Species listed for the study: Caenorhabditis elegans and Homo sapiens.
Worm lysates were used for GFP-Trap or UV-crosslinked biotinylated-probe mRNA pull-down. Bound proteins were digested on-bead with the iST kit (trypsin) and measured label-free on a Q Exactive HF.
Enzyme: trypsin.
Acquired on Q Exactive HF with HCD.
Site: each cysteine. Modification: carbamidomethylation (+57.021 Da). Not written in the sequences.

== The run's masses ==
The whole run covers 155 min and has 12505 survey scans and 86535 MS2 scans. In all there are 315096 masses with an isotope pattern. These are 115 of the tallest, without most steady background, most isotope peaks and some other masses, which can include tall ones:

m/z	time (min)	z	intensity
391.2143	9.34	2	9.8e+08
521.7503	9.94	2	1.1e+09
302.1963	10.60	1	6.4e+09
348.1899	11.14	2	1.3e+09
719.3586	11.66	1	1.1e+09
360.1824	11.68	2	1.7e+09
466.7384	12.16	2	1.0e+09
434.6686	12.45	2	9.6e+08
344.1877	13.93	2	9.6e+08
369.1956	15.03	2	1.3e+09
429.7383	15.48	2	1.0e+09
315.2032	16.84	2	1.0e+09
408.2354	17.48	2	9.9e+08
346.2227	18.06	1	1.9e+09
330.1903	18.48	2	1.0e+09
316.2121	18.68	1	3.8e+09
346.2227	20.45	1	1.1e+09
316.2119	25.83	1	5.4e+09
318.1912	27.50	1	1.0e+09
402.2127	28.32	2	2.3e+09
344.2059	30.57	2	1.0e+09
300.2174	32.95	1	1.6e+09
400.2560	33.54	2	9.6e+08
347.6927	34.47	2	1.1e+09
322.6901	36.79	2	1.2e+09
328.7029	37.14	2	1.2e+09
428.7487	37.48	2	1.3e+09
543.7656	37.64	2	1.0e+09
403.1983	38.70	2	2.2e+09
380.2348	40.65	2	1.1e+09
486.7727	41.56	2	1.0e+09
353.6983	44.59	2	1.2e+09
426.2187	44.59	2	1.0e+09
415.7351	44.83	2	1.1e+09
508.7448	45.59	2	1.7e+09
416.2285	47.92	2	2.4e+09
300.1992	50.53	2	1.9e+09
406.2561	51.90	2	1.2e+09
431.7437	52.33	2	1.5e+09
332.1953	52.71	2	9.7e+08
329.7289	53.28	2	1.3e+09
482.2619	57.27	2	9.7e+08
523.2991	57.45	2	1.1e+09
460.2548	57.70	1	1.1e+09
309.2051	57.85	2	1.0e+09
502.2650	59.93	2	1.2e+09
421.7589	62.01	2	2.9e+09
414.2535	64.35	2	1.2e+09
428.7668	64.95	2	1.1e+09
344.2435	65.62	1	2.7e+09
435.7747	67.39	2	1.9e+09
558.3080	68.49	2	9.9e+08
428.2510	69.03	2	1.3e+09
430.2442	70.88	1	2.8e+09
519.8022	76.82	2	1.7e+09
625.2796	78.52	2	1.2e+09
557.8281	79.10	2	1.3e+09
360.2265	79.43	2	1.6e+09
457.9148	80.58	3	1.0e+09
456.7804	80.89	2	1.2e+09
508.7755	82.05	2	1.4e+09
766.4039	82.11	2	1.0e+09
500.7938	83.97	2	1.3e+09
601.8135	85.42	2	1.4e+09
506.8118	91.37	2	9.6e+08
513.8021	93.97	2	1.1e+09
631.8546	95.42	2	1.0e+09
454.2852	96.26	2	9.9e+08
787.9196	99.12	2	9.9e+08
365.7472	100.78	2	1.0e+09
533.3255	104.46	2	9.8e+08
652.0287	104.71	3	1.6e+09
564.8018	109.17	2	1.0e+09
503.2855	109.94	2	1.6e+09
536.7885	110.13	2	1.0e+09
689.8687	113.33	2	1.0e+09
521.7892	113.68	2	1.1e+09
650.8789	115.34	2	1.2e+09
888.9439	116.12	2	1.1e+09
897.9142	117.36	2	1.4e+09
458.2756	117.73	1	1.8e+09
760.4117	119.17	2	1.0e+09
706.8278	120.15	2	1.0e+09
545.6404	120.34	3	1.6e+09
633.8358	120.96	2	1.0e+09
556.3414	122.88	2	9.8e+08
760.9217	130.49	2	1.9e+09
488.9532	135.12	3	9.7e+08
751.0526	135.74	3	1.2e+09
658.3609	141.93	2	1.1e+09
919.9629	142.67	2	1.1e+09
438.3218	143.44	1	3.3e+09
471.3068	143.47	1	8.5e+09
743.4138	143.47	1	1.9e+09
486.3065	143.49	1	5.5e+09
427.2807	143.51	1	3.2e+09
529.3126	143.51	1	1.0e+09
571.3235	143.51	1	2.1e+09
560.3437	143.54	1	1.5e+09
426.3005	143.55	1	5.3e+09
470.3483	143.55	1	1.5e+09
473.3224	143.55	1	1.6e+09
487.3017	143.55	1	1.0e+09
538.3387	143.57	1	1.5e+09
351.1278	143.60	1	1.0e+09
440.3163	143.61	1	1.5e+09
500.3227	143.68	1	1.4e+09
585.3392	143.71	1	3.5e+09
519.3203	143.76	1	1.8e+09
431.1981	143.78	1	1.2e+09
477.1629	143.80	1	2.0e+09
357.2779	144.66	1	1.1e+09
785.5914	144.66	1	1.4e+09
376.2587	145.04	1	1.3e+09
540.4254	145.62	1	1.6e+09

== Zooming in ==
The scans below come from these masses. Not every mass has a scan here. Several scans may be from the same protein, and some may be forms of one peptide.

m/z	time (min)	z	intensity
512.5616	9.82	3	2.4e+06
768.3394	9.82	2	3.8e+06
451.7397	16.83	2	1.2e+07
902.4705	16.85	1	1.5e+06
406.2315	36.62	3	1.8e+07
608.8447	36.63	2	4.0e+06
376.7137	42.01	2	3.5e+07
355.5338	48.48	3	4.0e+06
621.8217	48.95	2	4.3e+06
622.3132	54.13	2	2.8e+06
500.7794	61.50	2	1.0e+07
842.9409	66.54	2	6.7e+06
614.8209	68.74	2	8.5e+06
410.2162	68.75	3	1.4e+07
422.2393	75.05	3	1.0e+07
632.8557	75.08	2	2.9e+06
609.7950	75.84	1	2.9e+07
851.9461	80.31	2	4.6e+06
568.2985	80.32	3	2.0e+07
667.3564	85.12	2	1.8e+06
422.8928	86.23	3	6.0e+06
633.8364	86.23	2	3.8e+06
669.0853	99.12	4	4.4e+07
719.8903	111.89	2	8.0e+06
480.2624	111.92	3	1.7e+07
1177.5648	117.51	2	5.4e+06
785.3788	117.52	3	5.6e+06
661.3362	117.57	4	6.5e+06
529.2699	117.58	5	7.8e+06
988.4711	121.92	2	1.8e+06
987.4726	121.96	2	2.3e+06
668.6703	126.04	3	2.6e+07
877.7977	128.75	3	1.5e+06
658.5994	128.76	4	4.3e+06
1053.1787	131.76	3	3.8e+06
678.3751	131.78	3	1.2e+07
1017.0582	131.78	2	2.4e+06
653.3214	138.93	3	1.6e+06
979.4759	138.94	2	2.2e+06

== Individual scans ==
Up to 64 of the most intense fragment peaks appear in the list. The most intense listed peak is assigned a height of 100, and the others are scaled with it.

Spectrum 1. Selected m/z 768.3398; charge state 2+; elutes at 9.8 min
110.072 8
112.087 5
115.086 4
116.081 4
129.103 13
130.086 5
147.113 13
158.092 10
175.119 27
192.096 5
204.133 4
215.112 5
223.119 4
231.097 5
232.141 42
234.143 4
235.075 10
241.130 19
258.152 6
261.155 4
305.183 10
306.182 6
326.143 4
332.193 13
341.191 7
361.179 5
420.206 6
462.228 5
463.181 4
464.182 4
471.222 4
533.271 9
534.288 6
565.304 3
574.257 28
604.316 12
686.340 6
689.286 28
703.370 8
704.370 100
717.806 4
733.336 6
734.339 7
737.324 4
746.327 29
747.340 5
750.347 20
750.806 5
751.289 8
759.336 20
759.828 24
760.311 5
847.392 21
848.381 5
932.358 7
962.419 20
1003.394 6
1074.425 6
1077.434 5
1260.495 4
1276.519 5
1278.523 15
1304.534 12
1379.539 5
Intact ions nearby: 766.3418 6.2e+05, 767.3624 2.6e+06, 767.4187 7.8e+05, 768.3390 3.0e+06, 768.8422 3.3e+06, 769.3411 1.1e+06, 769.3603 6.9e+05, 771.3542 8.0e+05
Interpreted peaks:
* 175.119 = y1
* 232.141 = y2
* 361.179 = y3
* 462.228 = y4
* 533.271 = y5
* 604.316 = y6
* 733.336 = y7
* 847.392 = y8
* 962.419 = y9
* 1077.434 = y10
* 1278.523 = y12
* 717.806 = y13^2+
* 258.152 = b2
* 574.257 = b5
* 689.286 = b6
* 932.358 = b8
* 1003.394 = b9
* 1074.425 = b10
* 1304.534 = b12
* 158.092 = y1-17
* 215.112 = y2-17
* 1260.495 = y12-18
* 241.130 = b2-17
* 759.336 = prec-18^2+
* 759.828 = prec-17^2+
* 231.097 = internal TE
* 112.087 = Imm-R-17
Peptide matches:
1) TRSNDDNEAATEGR | confident, 99%
Source protein: AO13 ankyrin (unc-44, Q17343)

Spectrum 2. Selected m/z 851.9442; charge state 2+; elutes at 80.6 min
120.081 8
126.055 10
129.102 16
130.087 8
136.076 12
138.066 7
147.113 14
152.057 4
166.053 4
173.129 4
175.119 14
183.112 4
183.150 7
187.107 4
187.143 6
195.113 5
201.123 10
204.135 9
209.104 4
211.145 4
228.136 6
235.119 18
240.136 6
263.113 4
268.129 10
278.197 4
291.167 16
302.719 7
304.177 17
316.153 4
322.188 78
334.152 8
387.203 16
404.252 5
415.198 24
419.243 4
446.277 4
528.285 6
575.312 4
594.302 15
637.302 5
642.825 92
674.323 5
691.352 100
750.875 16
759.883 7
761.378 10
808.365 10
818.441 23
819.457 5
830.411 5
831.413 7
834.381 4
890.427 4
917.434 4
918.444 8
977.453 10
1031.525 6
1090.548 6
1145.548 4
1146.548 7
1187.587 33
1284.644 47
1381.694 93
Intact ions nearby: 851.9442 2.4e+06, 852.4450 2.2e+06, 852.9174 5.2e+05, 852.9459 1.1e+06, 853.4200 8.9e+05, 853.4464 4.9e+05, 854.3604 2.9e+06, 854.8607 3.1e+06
Interpreted peaks:
* 175.119 = y1
* 446.277 = y4
* 575.312 = y5
* 761.378 = y7
* 890.427 = y8
* 977.453 = y9
* 1090.548 = y10
* 1187.587 = y11
* 594.302 = y11^2+
* 1284.644 = y12
* 642.825 = y12^2+
* 1381.694 = y13
* 691.352 = y13^2+
* 759.883 = y14^2+
* 322.188 = b3
* 419.243 = b4
* 750.875 = y14-18^2+
* 304.177 = b3-18
* 173.129 = internal LS-28
* 183.112 = internal LS-18
* 183.150 = internal PL-28
* 195.113 = internal PP
* 201.123 = internal LS
* 209.104 = internal AH
* 211.145 = internal PL
* 235.119 = internal HP
Peptide matches:
1) LAHPPPLSEGEELASR | confident, 99%
Source protein: AO13 ankyrin (unc-44, Q17343)

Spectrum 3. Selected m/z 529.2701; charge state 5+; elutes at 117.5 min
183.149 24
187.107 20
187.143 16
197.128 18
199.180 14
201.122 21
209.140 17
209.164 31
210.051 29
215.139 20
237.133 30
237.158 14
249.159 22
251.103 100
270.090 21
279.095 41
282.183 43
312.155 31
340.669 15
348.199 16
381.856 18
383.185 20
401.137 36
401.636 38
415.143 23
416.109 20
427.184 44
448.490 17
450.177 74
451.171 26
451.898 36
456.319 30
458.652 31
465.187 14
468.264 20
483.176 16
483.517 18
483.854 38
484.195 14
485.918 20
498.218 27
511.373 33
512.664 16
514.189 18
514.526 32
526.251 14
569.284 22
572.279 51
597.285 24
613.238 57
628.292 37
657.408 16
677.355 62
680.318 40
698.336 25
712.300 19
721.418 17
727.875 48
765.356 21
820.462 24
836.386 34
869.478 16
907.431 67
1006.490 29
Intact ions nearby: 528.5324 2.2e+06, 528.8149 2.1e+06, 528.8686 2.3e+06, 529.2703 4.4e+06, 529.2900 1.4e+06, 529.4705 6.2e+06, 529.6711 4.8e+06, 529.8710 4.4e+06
Interpreted peaks:
* 468.264 = y4
* 628.292 = y5
* 765.356 = y6
* 836.386 = y7
* 907.431 = y8
* 1006.490 = y9
* 572.279 = y10^2+
* 381.856 = y10^3+
* 677.355 = y12^2+
* 451.898 = y12^3+
* 727.875 = y13^2+
* 383.185 = b4
* 498.218 = b5
* 597.285 = b6
* 698.336 = b7
* 680.318 = b7-18
* 312.155 = internal PVD
* 348.199 = internal PLH
* 526.251 = internal PVDDV
Peptide matches:
1) APVDDVTVDYLTPLHVAAHCGHVR | confident, 99%
Source protein: AO13 ankyrin (unc-44, Q17343)

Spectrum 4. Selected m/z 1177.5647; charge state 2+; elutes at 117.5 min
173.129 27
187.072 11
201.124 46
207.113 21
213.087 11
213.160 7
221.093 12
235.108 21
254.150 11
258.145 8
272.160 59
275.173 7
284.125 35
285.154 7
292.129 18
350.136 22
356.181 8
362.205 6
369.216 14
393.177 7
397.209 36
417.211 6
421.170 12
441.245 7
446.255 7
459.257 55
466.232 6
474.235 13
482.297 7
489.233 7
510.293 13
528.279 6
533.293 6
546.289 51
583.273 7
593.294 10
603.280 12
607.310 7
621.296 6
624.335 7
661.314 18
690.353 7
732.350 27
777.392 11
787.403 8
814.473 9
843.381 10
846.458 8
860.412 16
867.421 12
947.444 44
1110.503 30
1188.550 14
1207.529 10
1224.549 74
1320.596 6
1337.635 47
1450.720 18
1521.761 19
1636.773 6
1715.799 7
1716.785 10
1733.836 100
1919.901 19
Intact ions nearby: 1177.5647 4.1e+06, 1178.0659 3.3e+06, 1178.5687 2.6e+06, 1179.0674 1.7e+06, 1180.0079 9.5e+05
Interpreted peaks:
* 275.173 = y2
* 362.205 = y3
* 459.257 = y4
* 546.289 = y5
* 661.314 = y6
* 732.350 = y7
* 860.412 = y8
* 947.444 = y9
* 1110.503 = y10
* 1224.549 = y11
* 1337.635 = y12
* 1450.720 = y13
* 1521.761 = y14
* 1636.773 = y15
* 1733.836 = y16
* 867.421 = y16^2+
* 1919.901 = y18
* 201.124 = b2
* 272.160 = b3
* 258.145 = y2-17
* 441.245 = y4-18
* 528.279 = y5-18
* 843.381 = y8-17
* 1207.529 = y11-17
* 1320.596 = y12-17
* 254.150 = b3-18
* 417.211 = b4-18
* 474.235 = b5-18
* 603.280 = b6-18
* 173.129 = a2
* 187.072 = internal GE
* 207.113 = internal AY-28
* 213.087 = internal PD
* 221.093 = internal YG
* 235.108 = internal AY
* 284.125 = internal GEP
* 292.129 = internal AYG
* 350.136 = internal YGE
* 397.209 = internal PDAL
* 421.170 = internal AYGE
* 510.293 = internal PDALI
* 624.335 = internal PDALIN
Peptide matches:
1) SIAYGEPDALINYSQADSPSQK | confident, 99%
Source protein: AO13 ankyrin (unc-44, Q17343)

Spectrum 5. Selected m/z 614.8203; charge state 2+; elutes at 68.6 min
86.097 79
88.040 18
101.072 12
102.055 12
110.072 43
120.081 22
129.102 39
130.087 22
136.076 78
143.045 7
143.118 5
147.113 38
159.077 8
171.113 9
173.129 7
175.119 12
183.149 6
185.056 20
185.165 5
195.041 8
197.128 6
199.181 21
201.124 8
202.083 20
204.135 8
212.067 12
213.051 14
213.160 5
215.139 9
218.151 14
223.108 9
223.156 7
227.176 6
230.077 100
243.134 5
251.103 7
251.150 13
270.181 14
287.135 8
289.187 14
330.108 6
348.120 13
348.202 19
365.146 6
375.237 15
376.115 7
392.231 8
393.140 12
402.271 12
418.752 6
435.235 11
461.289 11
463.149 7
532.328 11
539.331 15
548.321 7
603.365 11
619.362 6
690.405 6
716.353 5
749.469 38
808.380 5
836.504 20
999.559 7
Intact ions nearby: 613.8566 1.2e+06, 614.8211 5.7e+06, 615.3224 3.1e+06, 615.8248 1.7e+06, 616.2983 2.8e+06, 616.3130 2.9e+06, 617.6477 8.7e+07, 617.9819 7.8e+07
Interpreted peaks:
* 147.113 = y1
* 218.151 = y2
* 289.187 = y3
* 402.271 = y4
* 539.331 = y5
* 749.469 = y7
* 375.237 = y7^2+
* 836.504 = y8
* 418.752 = y8^2+
* 999.559 = y9
* 230.077 = b2
* 393.140 = b3
* 129.102 = y1-18
* 130.087 = y1-17
* 201.124 = y2-17
* 212.067 = b2-18
* 213.051 = b2-17
* 376.115 = b3-17
* 463.149 = b4-17
* 88.040 = a1
* 202.083 = a2
* 365.146 = a3
* 223.108 = internal YS-28
* 223.156 = internal LH-28
* 251.103 = internal YS
* 251.150 = internal LH
* 348.202 = internal PLH
* 435.235 = internal SPLH
* 461.289 = internal PLHI
* 532.328 = internal PLHIA
* 603.365 = internal PLHIAA
* 86.097 = Imm-L/I
* 110.072 = Imm-H
* 136.076 = Imm-Y
Peptide matches:
1) DNYSPLHIAAK | confident, 99%
Source protein: AO13 ankyrin (unc-44, Q17343)

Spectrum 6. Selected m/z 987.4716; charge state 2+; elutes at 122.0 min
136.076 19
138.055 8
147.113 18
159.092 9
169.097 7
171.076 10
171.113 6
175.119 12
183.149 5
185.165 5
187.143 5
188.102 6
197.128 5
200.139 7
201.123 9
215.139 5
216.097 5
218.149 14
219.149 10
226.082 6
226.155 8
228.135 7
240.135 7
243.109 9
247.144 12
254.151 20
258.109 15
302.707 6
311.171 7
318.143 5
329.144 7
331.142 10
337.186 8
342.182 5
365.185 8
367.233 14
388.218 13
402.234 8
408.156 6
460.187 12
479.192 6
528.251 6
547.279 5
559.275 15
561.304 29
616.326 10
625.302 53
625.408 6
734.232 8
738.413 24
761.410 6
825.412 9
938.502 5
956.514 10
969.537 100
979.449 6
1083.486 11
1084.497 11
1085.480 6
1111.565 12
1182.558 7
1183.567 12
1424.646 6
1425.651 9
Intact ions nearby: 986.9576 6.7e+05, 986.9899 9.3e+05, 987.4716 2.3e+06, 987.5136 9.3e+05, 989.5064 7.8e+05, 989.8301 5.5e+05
Interpreted peaks:
* 147.113 = y1
* 218.149 = y2
* 365.185 = y3
* 528.251 = y4
* 625.302 = y5
* 825.412 = y7
* 938.502 = y8
* 331.142 = b3
* 460.187 = b4
* 200.139 = y2-18
* 201.123 = y2-17
* 561.304 = y5-64
* 329.144 = internal AQE
* 408.156 = internal PYM[Oxidation]
* 479.192 = internal PYM[Oxidation]A
* 136.076 = Imm-Y
Peptide matches:
1) MAQEVYNEAISIPYM[Oxidation]AK | confident, 99%
Source protein: AO13 ankyrin (unc-44, Q17343)

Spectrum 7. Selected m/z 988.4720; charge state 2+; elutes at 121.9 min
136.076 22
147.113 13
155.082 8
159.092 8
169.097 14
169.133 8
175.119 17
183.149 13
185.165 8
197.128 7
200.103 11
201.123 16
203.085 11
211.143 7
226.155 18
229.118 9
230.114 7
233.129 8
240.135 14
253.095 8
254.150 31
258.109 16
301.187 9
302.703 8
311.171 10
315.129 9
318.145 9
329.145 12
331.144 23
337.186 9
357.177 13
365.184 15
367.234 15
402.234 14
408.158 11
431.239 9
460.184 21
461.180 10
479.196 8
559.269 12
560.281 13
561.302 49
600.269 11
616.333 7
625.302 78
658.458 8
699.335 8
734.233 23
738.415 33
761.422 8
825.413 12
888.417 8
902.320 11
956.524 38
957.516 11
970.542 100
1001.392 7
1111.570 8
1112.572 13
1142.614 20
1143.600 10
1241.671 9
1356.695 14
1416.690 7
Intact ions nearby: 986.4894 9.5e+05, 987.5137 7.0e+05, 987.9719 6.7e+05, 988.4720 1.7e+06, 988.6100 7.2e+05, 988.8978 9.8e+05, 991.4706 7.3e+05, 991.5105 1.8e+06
Interpreted peaks:
* 147.113 = y1
* 365.184 = y3
* 625.302 = y5
* 825.413 = y7
* 1416.690 = y12
* 203.085 = b2
* 331.144 = b3
* 460.184 = b4
* 201.123 = y2-17
* 301.187 = y3-64
* 561.302 = y5-64
* 761.422 = y7-64
* 329.145 = internal AQE
* 357.177 = internal QEV
* 408.158 = internal PYM[Oxidation]
* 479.196 = internal PYM[Oxidation]A
* 136.076 = Imm-Y
Peptide matches:
1) MAQEVYN[Deamidated]EAISIPYM[Oxidation]AK picked at isotope +1 | tentative, 45%
2) MAQEVYNEAISIPYM[Oxidation]AK picked at isotope +2 | doubtful, 15%
3) none of these | tentative, 40%
The 1 Da shift has two readings: isotope or deamidation.
Source protein: AO13 ankyrin (unc-44, Q17343), if the peptide is right

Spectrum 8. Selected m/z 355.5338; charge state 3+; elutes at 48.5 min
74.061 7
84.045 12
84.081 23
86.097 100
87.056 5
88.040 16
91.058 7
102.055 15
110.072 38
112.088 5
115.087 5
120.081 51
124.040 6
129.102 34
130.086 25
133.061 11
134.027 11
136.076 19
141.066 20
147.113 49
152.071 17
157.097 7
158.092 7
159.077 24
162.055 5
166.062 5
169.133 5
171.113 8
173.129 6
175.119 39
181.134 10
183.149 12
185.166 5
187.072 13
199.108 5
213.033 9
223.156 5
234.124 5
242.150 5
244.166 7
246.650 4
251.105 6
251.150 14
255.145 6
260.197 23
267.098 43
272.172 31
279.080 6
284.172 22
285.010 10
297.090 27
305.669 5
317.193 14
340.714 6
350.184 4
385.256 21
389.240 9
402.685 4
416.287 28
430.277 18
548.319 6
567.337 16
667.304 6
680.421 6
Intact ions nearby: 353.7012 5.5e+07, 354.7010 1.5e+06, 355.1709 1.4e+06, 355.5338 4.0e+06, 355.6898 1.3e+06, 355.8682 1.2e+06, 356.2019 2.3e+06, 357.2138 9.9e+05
Interpreted peaks:
* 175.119 = y1
* 317.193 = y3
* 430.277 = y4
* 567.337 = y5
* 284.172 = y5^2+
* 680.421 = y6
* 340.714 = y6^2+
* 389.240 = y7^2+
* 187.072 = b2
* 158.092 = y1-17
* 159.077 = a2
* 74.061 = Imm-T
* 84.045 = Imm-E-18
* 86.097 = Imm-L/I
* 102.055 = Imm-E
* 110.072 = Imm-H
* 112.088 = Imm-R-17
Peptide matches:
1) GETPLHLAAR | confident, 99%
Source protein: AO13 ankyrin (unc-44, Q17343)

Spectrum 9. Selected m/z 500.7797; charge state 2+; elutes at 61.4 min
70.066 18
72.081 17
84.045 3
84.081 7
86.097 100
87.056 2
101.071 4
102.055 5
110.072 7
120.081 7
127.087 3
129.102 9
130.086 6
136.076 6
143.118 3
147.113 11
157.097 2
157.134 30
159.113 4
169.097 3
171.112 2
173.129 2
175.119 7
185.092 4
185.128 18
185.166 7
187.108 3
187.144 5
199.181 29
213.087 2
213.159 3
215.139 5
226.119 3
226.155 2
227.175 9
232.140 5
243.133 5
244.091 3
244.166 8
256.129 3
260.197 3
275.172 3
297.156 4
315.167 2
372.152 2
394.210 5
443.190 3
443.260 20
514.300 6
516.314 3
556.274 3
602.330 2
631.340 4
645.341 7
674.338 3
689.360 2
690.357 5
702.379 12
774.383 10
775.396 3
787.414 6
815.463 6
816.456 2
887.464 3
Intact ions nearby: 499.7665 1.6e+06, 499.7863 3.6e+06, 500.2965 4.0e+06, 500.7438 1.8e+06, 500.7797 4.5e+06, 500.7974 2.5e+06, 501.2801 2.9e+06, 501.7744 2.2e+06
Interpreted peaks:
* 147.113 = y1
* 275.172 = y3
* 443.260 = y5
* 514.300 = y6
* 645.341 = y7
* 774.383 = y8
* 887.464 = y9
* 227.175 = b2
* 129.102 = y1-18
* 130.086 = y1-17
* 199.181 = a2
* 169.097 = internal AP
* 215.139 = internal LE-28
* 226.119 = internal PAG
* 243.133 = internal LE
* 297.156 = internal APAG
* 70.066 = Imm-P
* 84.045 = Imm-E-18
* 84.081 = Imm-K-17
* 86.097 = Imm-L/I
* 102.055 = Imm-E
Peptide matches:
1) ILEMAPAGAK | confident, 99%
Source protein: AO13 ankyrin (unc-44, Q17343)
Looks chimeric with: ALIADQQLK, charge 2, m/z 500.30; its peaks: b2 185.128, y2 260.197, y4 516.314, y5 631.340, y6 702.379, y7 815.463

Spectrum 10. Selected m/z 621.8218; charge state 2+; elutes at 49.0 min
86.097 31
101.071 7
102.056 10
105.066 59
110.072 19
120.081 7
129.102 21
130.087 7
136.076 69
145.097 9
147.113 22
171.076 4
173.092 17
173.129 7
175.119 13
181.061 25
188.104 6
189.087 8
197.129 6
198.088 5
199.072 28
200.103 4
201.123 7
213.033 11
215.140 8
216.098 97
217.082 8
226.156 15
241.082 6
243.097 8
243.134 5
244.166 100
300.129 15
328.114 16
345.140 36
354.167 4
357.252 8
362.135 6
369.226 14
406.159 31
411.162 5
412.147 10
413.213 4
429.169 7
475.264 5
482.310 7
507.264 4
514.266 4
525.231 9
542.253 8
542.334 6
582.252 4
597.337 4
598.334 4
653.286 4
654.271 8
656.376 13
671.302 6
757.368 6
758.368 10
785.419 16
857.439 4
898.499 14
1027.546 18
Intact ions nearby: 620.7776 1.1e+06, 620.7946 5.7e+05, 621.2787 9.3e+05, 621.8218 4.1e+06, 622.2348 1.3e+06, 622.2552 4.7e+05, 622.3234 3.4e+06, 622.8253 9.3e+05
Interpreted peaks:
* 147.113 = y1
* 244.166 = y2
* 357.252 = y3
* 542.334 = y6
* 656.376 = y7
* 785.419 = y8
* 898.499 = y9
* 1027.546 = y10
* 216.098 = b2
* 345.140 = b3
* 129.102 = y1-18
* 130.087 = y1-17
* 226.156 = y2-18
* 198.088 = b2-18
* 199.072 = b2-17
* 328.114 = b3-17
* 188.104 = a2
* 215.140 = internal EL-28
* 243.134 = internal EL
* 300.129 = internal NGGA
* 86.097 = Imm-L/I
* 101.071 = Imm-Q
* 102.056 = Imm-E
Peptide matches:
1) SQELENGGAIPK | confident, 99%
Source protein: AO13 ankyrin (unc-44, Q17343)

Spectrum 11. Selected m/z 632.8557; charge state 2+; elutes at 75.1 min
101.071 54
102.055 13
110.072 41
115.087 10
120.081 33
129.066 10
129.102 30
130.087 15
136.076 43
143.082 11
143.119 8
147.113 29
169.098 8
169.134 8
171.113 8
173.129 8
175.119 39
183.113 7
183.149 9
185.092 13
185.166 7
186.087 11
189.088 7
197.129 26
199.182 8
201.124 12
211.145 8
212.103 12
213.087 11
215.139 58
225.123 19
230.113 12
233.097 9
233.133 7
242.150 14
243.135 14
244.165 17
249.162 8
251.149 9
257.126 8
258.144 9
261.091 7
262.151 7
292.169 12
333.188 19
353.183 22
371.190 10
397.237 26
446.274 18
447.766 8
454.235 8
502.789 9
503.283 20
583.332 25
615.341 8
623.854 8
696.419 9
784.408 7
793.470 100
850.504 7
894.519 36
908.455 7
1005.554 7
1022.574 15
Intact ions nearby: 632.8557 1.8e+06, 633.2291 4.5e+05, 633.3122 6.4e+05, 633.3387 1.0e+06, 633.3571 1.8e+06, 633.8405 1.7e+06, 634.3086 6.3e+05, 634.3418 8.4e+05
Interpreted peaks:
* 175.119 = y1
* 262.151 = y2
* 333.188 = y3
* 446.274 = y4
* 583.332 = y5
* 292.169 = y5^2+
* 696.419 = y6
* 793.470 = y7
* 397.237 = y7^2+
* 894.519 = y8
* 447.766 = y8^2+
* 1022.574 = y9
* 243.135 = b2
* 371.190 = b3
* 1005.554 = y9-17
* 502.789 = y9-18^2+
* 503.283 = y9-17^2+
* 225.123 = b2-18
* 353.183 = b3-18
* 454.235 = b4-18
* 102.055 = a1
* 215.139 = a2
* 623.854 = prec-18^2+
* 183.149 = internal PL-28
* 211.145 = internal PL
* 212.103 = internal QT-18
* 230.113 = internal QT
* 242.150 = internal LQ
* 251.149 = internal LH
* 101.071 = Imm-Q
* 110.072 = Imm-H
Peptide matches:
1) ELQTPLHIASR | confident, 99%
Source protein: AO13 ankyrin (unc-44, Q17343)

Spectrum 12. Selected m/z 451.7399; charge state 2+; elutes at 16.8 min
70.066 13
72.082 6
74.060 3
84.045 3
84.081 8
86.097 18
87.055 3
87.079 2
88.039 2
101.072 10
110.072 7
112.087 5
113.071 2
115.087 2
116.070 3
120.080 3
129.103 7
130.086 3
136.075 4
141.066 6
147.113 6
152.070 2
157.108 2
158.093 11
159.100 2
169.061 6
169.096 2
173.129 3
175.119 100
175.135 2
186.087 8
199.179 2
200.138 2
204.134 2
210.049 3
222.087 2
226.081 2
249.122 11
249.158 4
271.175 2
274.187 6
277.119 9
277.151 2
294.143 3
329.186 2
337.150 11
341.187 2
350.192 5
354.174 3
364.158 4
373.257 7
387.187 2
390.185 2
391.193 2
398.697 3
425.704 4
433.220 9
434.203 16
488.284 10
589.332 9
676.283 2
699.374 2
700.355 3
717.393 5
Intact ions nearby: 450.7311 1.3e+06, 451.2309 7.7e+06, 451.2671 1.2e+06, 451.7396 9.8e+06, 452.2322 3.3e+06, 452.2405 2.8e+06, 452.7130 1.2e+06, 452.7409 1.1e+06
Interpreted peaks:
* 175.119 = y1
* 274.187 = y2
* 373.257 = y3
* 488.284 = y4
* 589.332 = y5
* 717.393 = y6
* 186.087 = b2
* 157.108 = y1-18
* 699.374 = y6-18
* 350.192 = y6-18^2+
* 169.061 = b2-17
* 158.093 = a2
* 72.082 = Imm-V
* 74.060 = Imm-T
* 84.045 = Imm-Q-17
* 87.055 = Imm-N
* 88.039 = Imm-D
* 101.072 = Imm-Q
* 112.087 = Imm-R-17
Peptide matches:
1) ANQTDVVR | confident, 99%
Source protein: AO13 ankyrin (unc-44, Q17343)

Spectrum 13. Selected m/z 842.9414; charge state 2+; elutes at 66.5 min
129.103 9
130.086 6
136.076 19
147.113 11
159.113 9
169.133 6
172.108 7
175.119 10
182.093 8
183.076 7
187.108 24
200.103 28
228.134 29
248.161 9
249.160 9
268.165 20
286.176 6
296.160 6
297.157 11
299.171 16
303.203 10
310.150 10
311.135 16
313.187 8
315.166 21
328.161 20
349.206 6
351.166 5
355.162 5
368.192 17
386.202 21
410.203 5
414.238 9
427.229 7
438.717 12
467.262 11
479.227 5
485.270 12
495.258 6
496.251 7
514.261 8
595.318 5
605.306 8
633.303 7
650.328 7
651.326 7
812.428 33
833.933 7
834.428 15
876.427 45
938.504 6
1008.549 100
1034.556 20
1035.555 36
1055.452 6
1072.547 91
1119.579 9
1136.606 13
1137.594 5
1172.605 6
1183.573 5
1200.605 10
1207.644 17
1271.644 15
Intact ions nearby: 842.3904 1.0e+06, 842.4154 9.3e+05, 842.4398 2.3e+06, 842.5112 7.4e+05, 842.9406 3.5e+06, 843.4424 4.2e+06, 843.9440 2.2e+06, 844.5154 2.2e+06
Interpreted peaks:
* 175.119 = y1
* 876.427 = y7
* 438.717 = y7^2+
* 1072.547 = y9
* 1200.605 = y10
* 1271.644 = y11
* 187.108 = b2
* 286.176 = b3
* 414.238 = b4
* 485.270 = b5
* 1034.556 = b10
* 633.303 = y5-18
* 812.428 = y7-64
* 1008.549 = y9-64
* 1136.606 = y10-64
* 1183.573 = y10-17
* 1207.644 = y11-64
* 268.165 = b3-18
* 467.262 = b5-18
* 595.318 = b6-18
* 159.113 = a2
* 833.933 = prec-18^2+
* 834.428 = prec-17^2+
* 297.157 = internal AQP
* 299.171 = internal VQA
* 315.166 = internal SVQ
* 328.161 = internal QAQ
* 355.162 = internal PQE
* 386.202 = internal SVQA
* 427.229 = internal VQAQ
Peptide matches:
1) VSVQAQPVPQEM[Oxidation]VTR | confident, 99%
Source protein: AO13 ankyrin (unc-44, Q17343)

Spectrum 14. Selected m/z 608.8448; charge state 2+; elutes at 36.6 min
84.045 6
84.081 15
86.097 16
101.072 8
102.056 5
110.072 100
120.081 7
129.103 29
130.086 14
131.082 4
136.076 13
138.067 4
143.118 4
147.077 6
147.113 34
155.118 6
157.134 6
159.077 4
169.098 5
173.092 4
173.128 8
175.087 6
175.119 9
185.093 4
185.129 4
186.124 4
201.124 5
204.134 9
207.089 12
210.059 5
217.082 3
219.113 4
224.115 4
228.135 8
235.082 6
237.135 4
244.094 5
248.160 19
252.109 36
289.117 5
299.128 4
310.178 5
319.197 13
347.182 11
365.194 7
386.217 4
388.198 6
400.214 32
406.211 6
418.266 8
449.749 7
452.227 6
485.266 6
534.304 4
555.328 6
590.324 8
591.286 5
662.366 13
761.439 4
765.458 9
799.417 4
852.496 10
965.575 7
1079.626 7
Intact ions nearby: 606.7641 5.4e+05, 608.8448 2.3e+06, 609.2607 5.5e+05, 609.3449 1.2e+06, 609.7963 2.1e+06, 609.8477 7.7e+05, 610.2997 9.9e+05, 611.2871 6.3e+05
Interpreted peaks:
* 147.113 = y1
* 248.160 = y2
* 319.197 = y3
* 418.266 = y4
* 555.328 = y5
* 765.458 = y7
* 852.496 = y8
* 965.575 = y9
* 1079.626 = y10
* 252.109 = b2
* 365.194 = b3
* 452.227 = b4
* 662.366 = b6
* 799.417 = b7
* 400.214 = b7^2+
* 449.749 = b8^2+
* 485.266 = b9^2+
* 129.103 = y1-18
* 130.086 = y1-17
* 235.082 = b2-17
* 347.182 = b3-18
* 224.115 = a2
* 173.092 = internal AT
* 173.128 = internal IS-28
* 185.093 = internal SP
* 201.124 = internal IS
* 228.135 = internal NI
* 237.135 = internal HV
* 84.081 = Imm-K-17
* 86.097 = Imm-L/I
* 110.072 = Imm-H
Peptide matches:
1) HNISPLHVATK | confident, 99%
Source protein: AO13 ankyrin (unc-44, Q17343)

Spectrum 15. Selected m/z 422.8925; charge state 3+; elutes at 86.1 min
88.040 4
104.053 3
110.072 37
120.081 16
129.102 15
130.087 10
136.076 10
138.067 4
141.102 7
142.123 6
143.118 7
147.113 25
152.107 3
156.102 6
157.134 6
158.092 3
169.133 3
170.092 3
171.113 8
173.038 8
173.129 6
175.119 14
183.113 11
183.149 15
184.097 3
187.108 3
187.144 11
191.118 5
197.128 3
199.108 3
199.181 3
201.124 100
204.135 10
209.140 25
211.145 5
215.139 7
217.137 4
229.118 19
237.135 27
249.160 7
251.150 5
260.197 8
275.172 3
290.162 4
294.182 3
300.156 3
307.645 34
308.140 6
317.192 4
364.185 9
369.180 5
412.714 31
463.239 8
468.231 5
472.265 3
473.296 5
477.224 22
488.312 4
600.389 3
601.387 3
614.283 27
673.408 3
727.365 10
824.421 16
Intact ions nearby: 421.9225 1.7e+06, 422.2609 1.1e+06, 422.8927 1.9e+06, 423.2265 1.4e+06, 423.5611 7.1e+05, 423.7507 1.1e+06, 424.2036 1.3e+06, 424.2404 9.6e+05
Interpreted peaks:
* 175.119 = y1
* 317.192 = y3
* 477.224 = y4
* 614.283 = y5
* 307.645 = y5^2+
* 727.365 = y6
* 364.185 = y6^2+
* 824.421 = y7
* 412.714 = y7^2+
* 463.239 = y8^2+
* 229.118 = b2
* 158.092 = y1-17
* 88.040 = a1
* 201.124 = a2
* 171.113 = internal TP-28
* 183.149 = internal PL-28
* 187.144 = internal LT-28
* 197.128 = internal LT-18
* 199.108 = internal TP
* 211.145 = internal PL
* 215.139 = internal LT
* 251.150 = internal LH
* 110.072 = Imm-H
Peptide matches:
1) DLLTPLHCAAR | confident, 99%
Source protein: AO13 ankyrin (unc-44, Q17343)

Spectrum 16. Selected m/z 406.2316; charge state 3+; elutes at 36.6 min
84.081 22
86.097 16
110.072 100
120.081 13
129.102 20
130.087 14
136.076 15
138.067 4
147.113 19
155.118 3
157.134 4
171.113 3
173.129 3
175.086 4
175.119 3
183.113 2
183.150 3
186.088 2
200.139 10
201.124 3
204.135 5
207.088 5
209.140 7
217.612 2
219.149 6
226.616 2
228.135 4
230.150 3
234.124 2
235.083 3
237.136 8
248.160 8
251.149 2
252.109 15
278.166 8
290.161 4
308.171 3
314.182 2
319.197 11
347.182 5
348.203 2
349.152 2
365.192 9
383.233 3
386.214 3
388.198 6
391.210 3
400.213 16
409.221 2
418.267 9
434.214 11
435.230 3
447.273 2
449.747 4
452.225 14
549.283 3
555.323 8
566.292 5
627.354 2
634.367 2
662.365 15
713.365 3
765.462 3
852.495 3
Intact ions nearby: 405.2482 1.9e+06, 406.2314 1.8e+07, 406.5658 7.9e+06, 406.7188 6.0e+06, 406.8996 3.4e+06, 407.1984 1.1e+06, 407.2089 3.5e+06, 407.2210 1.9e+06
Same neutral mass as scan 14, at another charge and at about the same time. Shared peaks include scan 14's b8^2+, y1, y2, y3, y4, y5, y7 and y8.
Interpreted peaks:
* 147.113 = y1
* 248.160 = y2
* 319.197 = y3
* 418.267 = y4
* 555.323 = y5
* 278.166 = y5^2+
* 765.462 = y7
* 383.233 = y7^2+
* 852.495 = y8
* 252.109 = b2
* 365.192 = b3
* 452.225 = b4
* 226.616 = b4^2+
* 549.283 = b5
* 662.365 = b6
* 400.213 = b7^2+
* 449.747 = b8^2+
* 129.102 = y1-18
* 130.087 = y1-17
* 230.150 = y2-18
* 201.124 = y4-17^2+
* 235.083 = b2-17
* 347.182 = b3-18
* 434.214 = b4-18
* 217.612 = b4-18^2+
* 391.210 = b7-18^2+
* 634.367 = a6
* 171.113 = internal VA
* 200.139 = internal NI-28
* 209.140 = internal HV-28
* 228.135 = internal NI
* 237.136 = internal HV
* 251.149 = internal LH
* 308.171 = internal HVA
* 348.203 = internal PLH
* 409.221 = internal HVAT
* 447.273 = internal PLHV
* 84.081 = Imm-K-17
* 86.097 = Imm-L/I
* 110.072 = Imm-H
Peptide matches:
1) HNISPLHVATK | confident, 99%
Source protein: AO13 ankyrin (unc-44, Q17343)

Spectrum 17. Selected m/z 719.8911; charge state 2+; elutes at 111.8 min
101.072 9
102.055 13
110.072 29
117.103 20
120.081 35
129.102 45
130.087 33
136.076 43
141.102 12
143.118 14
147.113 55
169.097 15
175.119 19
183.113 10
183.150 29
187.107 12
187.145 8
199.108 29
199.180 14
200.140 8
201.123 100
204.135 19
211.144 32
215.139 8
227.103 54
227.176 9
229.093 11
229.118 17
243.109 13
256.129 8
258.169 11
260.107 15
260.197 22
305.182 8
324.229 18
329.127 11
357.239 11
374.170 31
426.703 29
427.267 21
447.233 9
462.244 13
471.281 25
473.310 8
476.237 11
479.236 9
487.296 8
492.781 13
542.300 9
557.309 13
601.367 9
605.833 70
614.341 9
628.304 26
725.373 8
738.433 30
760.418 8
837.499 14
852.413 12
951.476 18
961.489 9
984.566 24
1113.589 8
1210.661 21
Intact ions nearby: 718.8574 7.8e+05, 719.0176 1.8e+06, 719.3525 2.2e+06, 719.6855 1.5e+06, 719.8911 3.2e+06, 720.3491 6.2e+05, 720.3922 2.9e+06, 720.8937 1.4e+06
Interpreted peaks:
* 147.113 = y1
* 260.197 = y2
* 473.310 = y4
* 601.367 = y5
* 738.433 = y6
* 837.499 = y7
* 984.566 = y8
* 492.781 = y8^2+
* 557.309 = y9^2+
* 1210.661 = y10
* 605.833 = y10^2+
* 229.118 = b2
* 129.102 = y1-18
* 130.087 = y1-17
* 201.123 = a2
* 374.170 = internal PEF
* 479.236 = internal VHQN
* 101.072 = Imm-Q
* 102.055 = Imm-E
* 110.072 = Imm-H
* 120.081 = Imm-F
Peptide matches:
1) DLPEFVHQNVLK | confident, 99%
Source protein: AO13 ankyrin (unc-44, Q17343)

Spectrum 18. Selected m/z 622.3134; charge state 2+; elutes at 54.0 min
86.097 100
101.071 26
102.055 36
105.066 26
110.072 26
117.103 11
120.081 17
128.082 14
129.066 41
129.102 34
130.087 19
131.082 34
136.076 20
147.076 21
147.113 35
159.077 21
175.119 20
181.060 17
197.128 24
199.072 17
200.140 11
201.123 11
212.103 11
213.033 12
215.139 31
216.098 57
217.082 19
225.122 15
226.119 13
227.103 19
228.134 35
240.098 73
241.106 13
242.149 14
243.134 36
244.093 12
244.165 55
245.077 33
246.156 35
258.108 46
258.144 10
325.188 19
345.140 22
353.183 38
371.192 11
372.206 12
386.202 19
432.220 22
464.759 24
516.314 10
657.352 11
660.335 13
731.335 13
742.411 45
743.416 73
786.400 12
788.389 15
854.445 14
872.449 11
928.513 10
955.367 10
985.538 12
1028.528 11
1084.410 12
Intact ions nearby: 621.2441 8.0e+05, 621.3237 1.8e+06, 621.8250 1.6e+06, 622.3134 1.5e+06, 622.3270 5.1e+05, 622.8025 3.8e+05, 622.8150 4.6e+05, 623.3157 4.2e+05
Relative to scan 10, the neutral mass is about 0.98 Da heavier. The peaks in common include that scan's b2, b3, y1 and y2. Shifted by that mass: that scan's y7 to 657.352, y8 to 786.400, y10 to 1028.528.
Interpreted peaks:
* 147.113 = y1
* 244.165 = y2
* 657.352 = y7
* 786.400 = y8
* 1028.528 = y10
* 216.098 = b2
* 345.140 = b3
* 129.102 = y1-18
* 130.087 = y1-17
* 199.072 = b2-17
* 242.149 = internal GAI
* 353.183 = internal QEL-18
* 371.192 = internal QEL
* 86.097 = Imm-L/I
* 101.071 = Imm-Q
* 102.055 = Imm-E
Peptide matches:
1) SQELEN[Deamidated]GGAIPK | fairly confident, 90%
Source protein: AO13 ankyrin (unc-44, Q17343)

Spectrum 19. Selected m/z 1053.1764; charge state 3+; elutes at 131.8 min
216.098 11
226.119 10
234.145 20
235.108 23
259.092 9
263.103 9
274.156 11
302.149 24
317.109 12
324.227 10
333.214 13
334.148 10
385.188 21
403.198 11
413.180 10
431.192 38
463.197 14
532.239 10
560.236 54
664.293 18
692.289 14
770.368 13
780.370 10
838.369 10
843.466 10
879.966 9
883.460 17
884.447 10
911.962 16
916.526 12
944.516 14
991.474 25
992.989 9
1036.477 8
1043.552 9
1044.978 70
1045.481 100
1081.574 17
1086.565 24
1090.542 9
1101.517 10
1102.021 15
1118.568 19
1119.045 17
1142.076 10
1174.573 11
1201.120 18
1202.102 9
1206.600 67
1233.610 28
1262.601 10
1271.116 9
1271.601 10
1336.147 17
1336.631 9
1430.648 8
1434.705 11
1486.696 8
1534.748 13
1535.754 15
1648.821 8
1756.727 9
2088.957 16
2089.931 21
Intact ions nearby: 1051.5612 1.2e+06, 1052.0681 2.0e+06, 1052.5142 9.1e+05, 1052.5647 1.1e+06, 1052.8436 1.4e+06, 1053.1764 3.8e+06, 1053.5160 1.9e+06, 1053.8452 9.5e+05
Interpreted peaks:
* 843.466 = y7
* 944.516 = y8
* 1081.574 = y9
* 911.962 = y16^2+
* 1118.568 = y20^2+
* 263.103 = b2
* 692.289 = b6
* 879.966 = y16-64^2+
* 1086.565 = y20-64^2+
* 235.108 = a2
* 664.293 = a6
Peptide matches:
1) DFSDNLTQGLQDSTGVHM[Oxidation]IHTGEQLLQR picked at isotope +1 | leaning, 65%
2) DFSDNLTQGLQ[Deamidated]DSTGVHM[Oxidation]IHTGEQLLQR | doubtful, 20%
3) none of these | doubtful, 15%
The 1 Da shift has two readings: isotope or deamidation.
Source protein: AO13 ankyrin (unc-44, Q17343)

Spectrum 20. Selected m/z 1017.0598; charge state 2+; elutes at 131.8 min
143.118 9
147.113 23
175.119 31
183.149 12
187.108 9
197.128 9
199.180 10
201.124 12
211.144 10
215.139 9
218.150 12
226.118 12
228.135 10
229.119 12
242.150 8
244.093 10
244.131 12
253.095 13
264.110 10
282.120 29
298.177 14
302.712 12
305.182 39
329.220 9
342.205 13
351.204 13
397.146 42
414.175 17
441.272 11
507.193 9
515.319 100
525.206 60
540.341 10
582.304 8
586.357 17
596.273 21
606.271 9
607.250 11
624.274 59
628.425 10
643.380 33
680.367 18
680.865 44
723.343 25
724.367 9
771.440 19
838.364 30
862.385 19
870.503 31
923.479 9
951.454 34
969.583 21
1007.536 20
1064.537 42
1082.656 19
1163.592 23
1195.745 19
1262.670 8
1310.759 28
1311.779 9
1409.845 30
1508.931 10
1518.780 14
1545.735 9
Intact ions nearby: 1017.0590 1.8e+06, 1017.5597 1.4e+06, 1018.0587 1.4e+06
Interpreted peaks:
* 147.113 = y1
* 218.150 = y2
* 305.182 = y3
* 515.319 = y5
* 586.357 = y6
* 643.380 = y7
* 771.440 = y8
* 870.503 = y9
* 969.583 = y10
* 1082.656 = y11
* 1195.745 = y12
* 1310.759 = y13
* 1409.845 = y14
* 282.120 = b3
* 397.146 = b4
* 525.206 = b5
* 624.274 = b6
* 723.343 = b7
* 838.364 = b8
* 951.454 = b9
* 1064.537 = b10
* 1163.592 = b11
* 582.304 = b11^2+
* 1262.670 = b12
* 1518.780 = b15
* 201.124 = y2-17
* 264.110 = b3-18
* 507.193 = b5-18
* 606.271 = b6-18
* 607.250 = b6-17
* 183.149 = internal PI-28
* 211.144 = internal PI
* 226.118 = internal GAP
* 228.135 = internal QV
* 229.119 = internal DL
* 244.093 = internal DQ
* 253.095 = internal HD
* 298.177 = internal PIS
* 342.205 = internal DLL
* 441.272 = internal VDLL
Peptide matches:
1) SGHDQVVDLLVVQGAPISAK | confident, 99%
Source protein: AO13 ankyrin (unc-44, Q17343)

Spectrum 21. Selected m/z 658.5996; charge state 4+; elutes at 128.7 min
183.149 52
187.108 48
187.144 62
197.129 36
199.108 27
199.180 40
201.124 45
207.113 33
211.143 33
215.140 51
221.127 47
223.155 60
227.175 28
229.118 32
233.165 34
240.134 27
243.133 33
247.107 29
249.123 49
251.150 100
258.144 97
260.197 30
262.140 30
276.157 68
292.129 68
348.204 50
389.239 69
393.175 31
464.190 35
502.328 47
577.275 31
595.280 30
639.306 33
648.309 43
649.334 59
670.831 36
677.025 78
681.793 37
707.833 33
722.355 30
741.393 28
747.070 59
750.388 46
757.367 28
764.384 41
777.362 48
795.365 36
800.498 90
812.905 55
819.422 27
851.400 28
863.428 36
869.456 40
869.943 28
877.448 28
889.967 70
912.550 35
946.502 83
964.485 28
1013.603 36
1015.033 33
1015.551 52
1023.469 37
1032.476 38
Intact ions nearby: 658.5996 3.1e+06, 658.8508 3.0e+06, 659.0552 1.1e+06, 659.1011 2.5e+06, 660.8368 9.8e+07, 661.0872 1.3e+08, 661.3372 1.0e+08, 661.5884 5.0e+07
Interpreted peaks:
* 276.157 = y2
* 389.239 = y3
* 502.328 = y4
* 800.498 = y7
* 1013.603 = y9
* 750.388 = y13^2+
* 889.967 = y16^2+
* 946.502 = y17^2+
* 1015.033 = y18^2+
* 677.025 = y18^3+
* 747.070 = y20^3+
* 292.129 = b3
* 393.175 = b4
* 258.144 = y2-18
* 741.393 = y13-18^2+
* 722.355 = b7-18
* 348.204 = internal PLH
Peptide matches:
1) SGFTPLHIAAHYGHENVGQLLLEK | fairly confident, 90%
Source protein: AO13 ankyrin (unc-44, Q17343)

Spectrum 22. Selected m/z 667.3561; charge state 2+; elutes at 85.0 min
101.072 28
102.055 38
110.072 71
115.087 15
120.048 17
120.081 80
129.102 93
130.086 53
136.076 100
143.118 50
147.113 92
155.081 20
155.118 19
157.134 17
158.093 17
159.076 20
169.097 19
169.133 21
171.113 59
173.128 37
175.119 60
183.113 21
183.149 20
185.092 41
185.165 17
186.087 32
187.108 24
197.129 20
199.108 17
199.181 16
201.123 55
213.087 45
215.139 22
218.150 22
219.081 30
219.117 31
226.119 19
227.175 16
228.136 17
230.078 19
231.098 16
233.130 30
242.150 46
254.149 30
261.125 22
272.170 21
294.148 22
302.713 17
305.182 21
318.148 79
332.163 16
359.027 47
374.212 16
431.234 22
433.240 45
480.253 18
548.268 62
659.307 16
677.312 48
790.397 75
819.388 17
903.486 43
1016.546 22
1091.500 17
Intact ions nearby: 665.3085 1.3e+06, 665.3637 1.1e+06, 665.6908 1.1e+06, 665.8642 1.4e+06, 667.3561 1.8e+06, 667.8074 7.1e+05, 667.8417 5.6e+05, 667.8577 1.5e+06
Interpreted peaks:
* 147.113 = y1
* 218.150 = y2
* 305.182 = y3
* 433.240 = y5
* 548.268 = y6
* 677.312 = y7
* 790.397 = y8
* 903.486 = y9
* 171.113 = b2
* 318.148 = b3
* 431.234 = b4
* 129.102 = y1-18
* 130.086 = y1-17
* 201.123 = y2-17
* 659.307 = y7-18
* 254.149 = b3-64
* 143.118 = a2
* 332.163 = internal AM[Oxidation]L
* 374.212 = internal M[Oxidation]LL
* 102.055 = Imm-E
Peptide matches:
1) VAM[Oxidation]LLLEN[Deamidated]GASAK | confident, 99%
Source protein: AO13 ankyrin (unc-44, Q17343)

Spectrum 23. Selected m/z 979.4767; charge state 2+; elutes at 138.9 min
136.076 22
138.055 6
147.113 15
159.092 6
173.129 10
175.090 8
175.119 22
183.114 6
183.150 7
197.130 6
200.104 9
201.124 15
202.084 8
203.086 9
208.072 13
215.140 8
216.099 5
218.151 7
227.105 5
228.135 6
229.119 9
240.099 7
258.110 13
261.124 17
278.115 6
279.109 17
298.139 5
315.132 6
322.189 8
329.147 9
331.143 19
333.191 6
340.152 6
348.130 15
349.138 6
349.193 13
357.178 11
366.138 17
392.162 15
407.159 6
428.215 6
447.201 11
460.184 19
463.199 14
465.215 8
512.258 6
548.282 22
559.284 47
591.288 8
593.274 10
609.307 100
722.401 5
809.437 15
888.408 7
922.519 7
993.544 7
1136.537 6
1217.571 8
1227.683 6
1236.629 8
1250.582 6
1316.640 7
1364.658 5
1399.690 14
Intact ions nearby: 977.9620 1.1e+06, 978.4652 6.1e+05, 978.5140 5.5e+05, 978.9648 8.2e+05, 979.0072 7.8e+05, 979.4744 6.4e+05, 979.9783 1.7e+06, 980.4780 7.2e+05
Against scan 6, the neutral mass is about 15.99 Da lighter. Recurring here: scan 6's b3, b4, y1 and y2. Moved by the same mass: that scan's y3 to 349.193, y4 to 512.258, y5 to 609.307, y7 to 809.437, y8 to 922.519.
Interpreted peaks:
* 147.113 = y1
* 218.151 = y2
* 349.193 = y3
* 512.258 = y4
* 609.307 = y5
* 722.401 = y6
* 809.437 = y7
* 922.519 = y8
* 993.544 = y9
* 1236.629 = y11
* 1399.690 = y12
* 203.086 = b2
* 331.143 = b3
* 460.184 = b4
* 201.124 = y2-17
* 175.090 = a2
* 315.132 = internal NEA
* 329.147 = internal AQE
* 357.178 = internal QEV
* 392.162 = internal PYM
* 407.159 = internal YNE
* 428.215 = internal AQEV
* 463.199 = internal PYMA
* 136.076 = Imm-Y
Peptide matches:
1) MAQEVYNEAISIPYMAK | confident, 99%
Source protein: AO13 ankyrin (unc-44, Q17343)

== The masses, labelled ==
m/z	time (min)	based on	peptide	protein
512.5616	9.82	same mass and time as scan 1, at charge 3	TRSNDDNEAATEGR	unc-44
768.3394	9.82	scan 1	TRSNDDNEAATEGR	unc-44
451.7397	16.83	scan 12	ANQTDVVR	unc-44
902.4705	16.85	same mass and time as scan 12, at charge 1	ANQTDVVR	unc-44
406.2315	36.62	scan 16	HNISPLHVATK	unc-44
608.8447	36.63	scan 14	HNISPLHVATK	unc-44
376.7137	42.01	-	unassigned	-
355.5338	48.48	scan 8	GETPLHLAAR	unc-44
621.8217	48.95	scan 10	SQELENGGAIPK	unc-44
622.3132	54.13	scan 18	SQELEN[Deamidated]GGAIPK	unc-44
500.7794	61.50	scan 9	ILEMAPAGAK	unc-44
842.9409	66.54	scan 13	VSVQAQPVPQEM[Oxidation]VTR	unc-44
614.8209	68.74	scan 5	DNYSPLHIAAK	unc-44
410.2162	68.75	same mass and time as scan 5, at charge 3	DNYSPLHIAAK	unc-44
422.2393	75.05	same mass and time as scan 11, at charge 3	ELQTPLHIASR	unc-44
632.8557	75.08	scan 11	ELQTPLHIASR	unc-44
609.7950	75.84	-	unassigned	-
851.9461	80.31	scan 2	LAHPPPLSEGEELASR	unc-44
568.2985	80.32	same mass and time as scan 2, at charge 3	LAHPPPLSEGEELASR	unc-44
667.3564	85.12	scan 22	VAM[Oxidation]LLLEN[Deamidated]GASAK	unc-44
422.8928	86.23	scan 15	DLLTPLHCAAR	unc-44
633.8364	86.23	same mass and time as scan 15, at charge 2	DLLTPLHCAAR	unc-44
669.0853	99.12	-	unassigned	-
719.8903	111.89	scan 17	DLPEFVHQNVLK	unc-44
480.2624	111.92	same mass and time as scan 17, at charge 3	DLPEFVHQNVLK	unc-44
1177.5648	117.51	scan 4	SIAYGEPDALINYSQADSPSQK	unc-44
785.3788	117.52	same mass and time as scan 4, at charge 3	SIAYGEPDALINYSQADSPSQK	unc-44
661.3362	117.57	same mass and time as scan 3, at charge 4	APVDDVTVDYLTPLHVAAHCGHVR	unc-44
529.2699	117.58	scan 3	APVDDVTVDYLTPLHVAAHCGHVR	unc-44
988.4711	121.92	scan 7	MAQEVYN[Deamidated]EAISIPYM[Oxidation]AK picked at isotope +1 (only a guess)	unc-44, if the peptide is right
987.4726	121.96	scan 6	MAQEVYNEAISIPYM[Oxidation]AK	unc-44
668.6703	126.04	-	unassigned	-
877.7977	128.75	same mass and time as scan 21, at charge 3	SGFTPLHIAAHYGHENVGQLLLEK	unc-44
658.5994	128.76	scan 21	SGFTPLHIAAHYGHENVGQLLLEK	unc-44
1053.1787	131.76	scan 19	DFSDNLTQGLQDSTGVHM[Oxidation]IHTGEQLLQR picked at isotope +1 (uncertain)	unc-44
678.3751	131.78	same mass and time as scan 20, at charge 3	SGHDQVVDLLVVQGAPISAK	unc-44
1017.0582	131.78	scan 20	SGHDQVVDLLVVQGAPISAK	unc-44
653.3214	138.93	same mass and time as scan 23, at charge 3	MAQEVYNEAISIPYMAK	unc-44
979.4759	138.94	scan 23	MAQEVYNEAISIPYMAK	unc-44

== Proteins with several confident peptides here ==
- Scans 1, 2, 3, 4, 5, 6, 8, 9, 10, 11, 12, 13, 14, 15, 16, 17, 18, 19, 20, 21, 22 and 23: 19 peptides of AO13 ankyrin (unc-44, Q17343). These scans cover residues 226-249, 259-269, 292-322, 350-373, 458-475, 490-500, 523-533, 605-617, 860-899, 1054-1079, 1203-1217, 1326-1342, 1430-1443, 1501-1512 and 1579-1600 of its 6994 residues. Scan 7 may belong here too.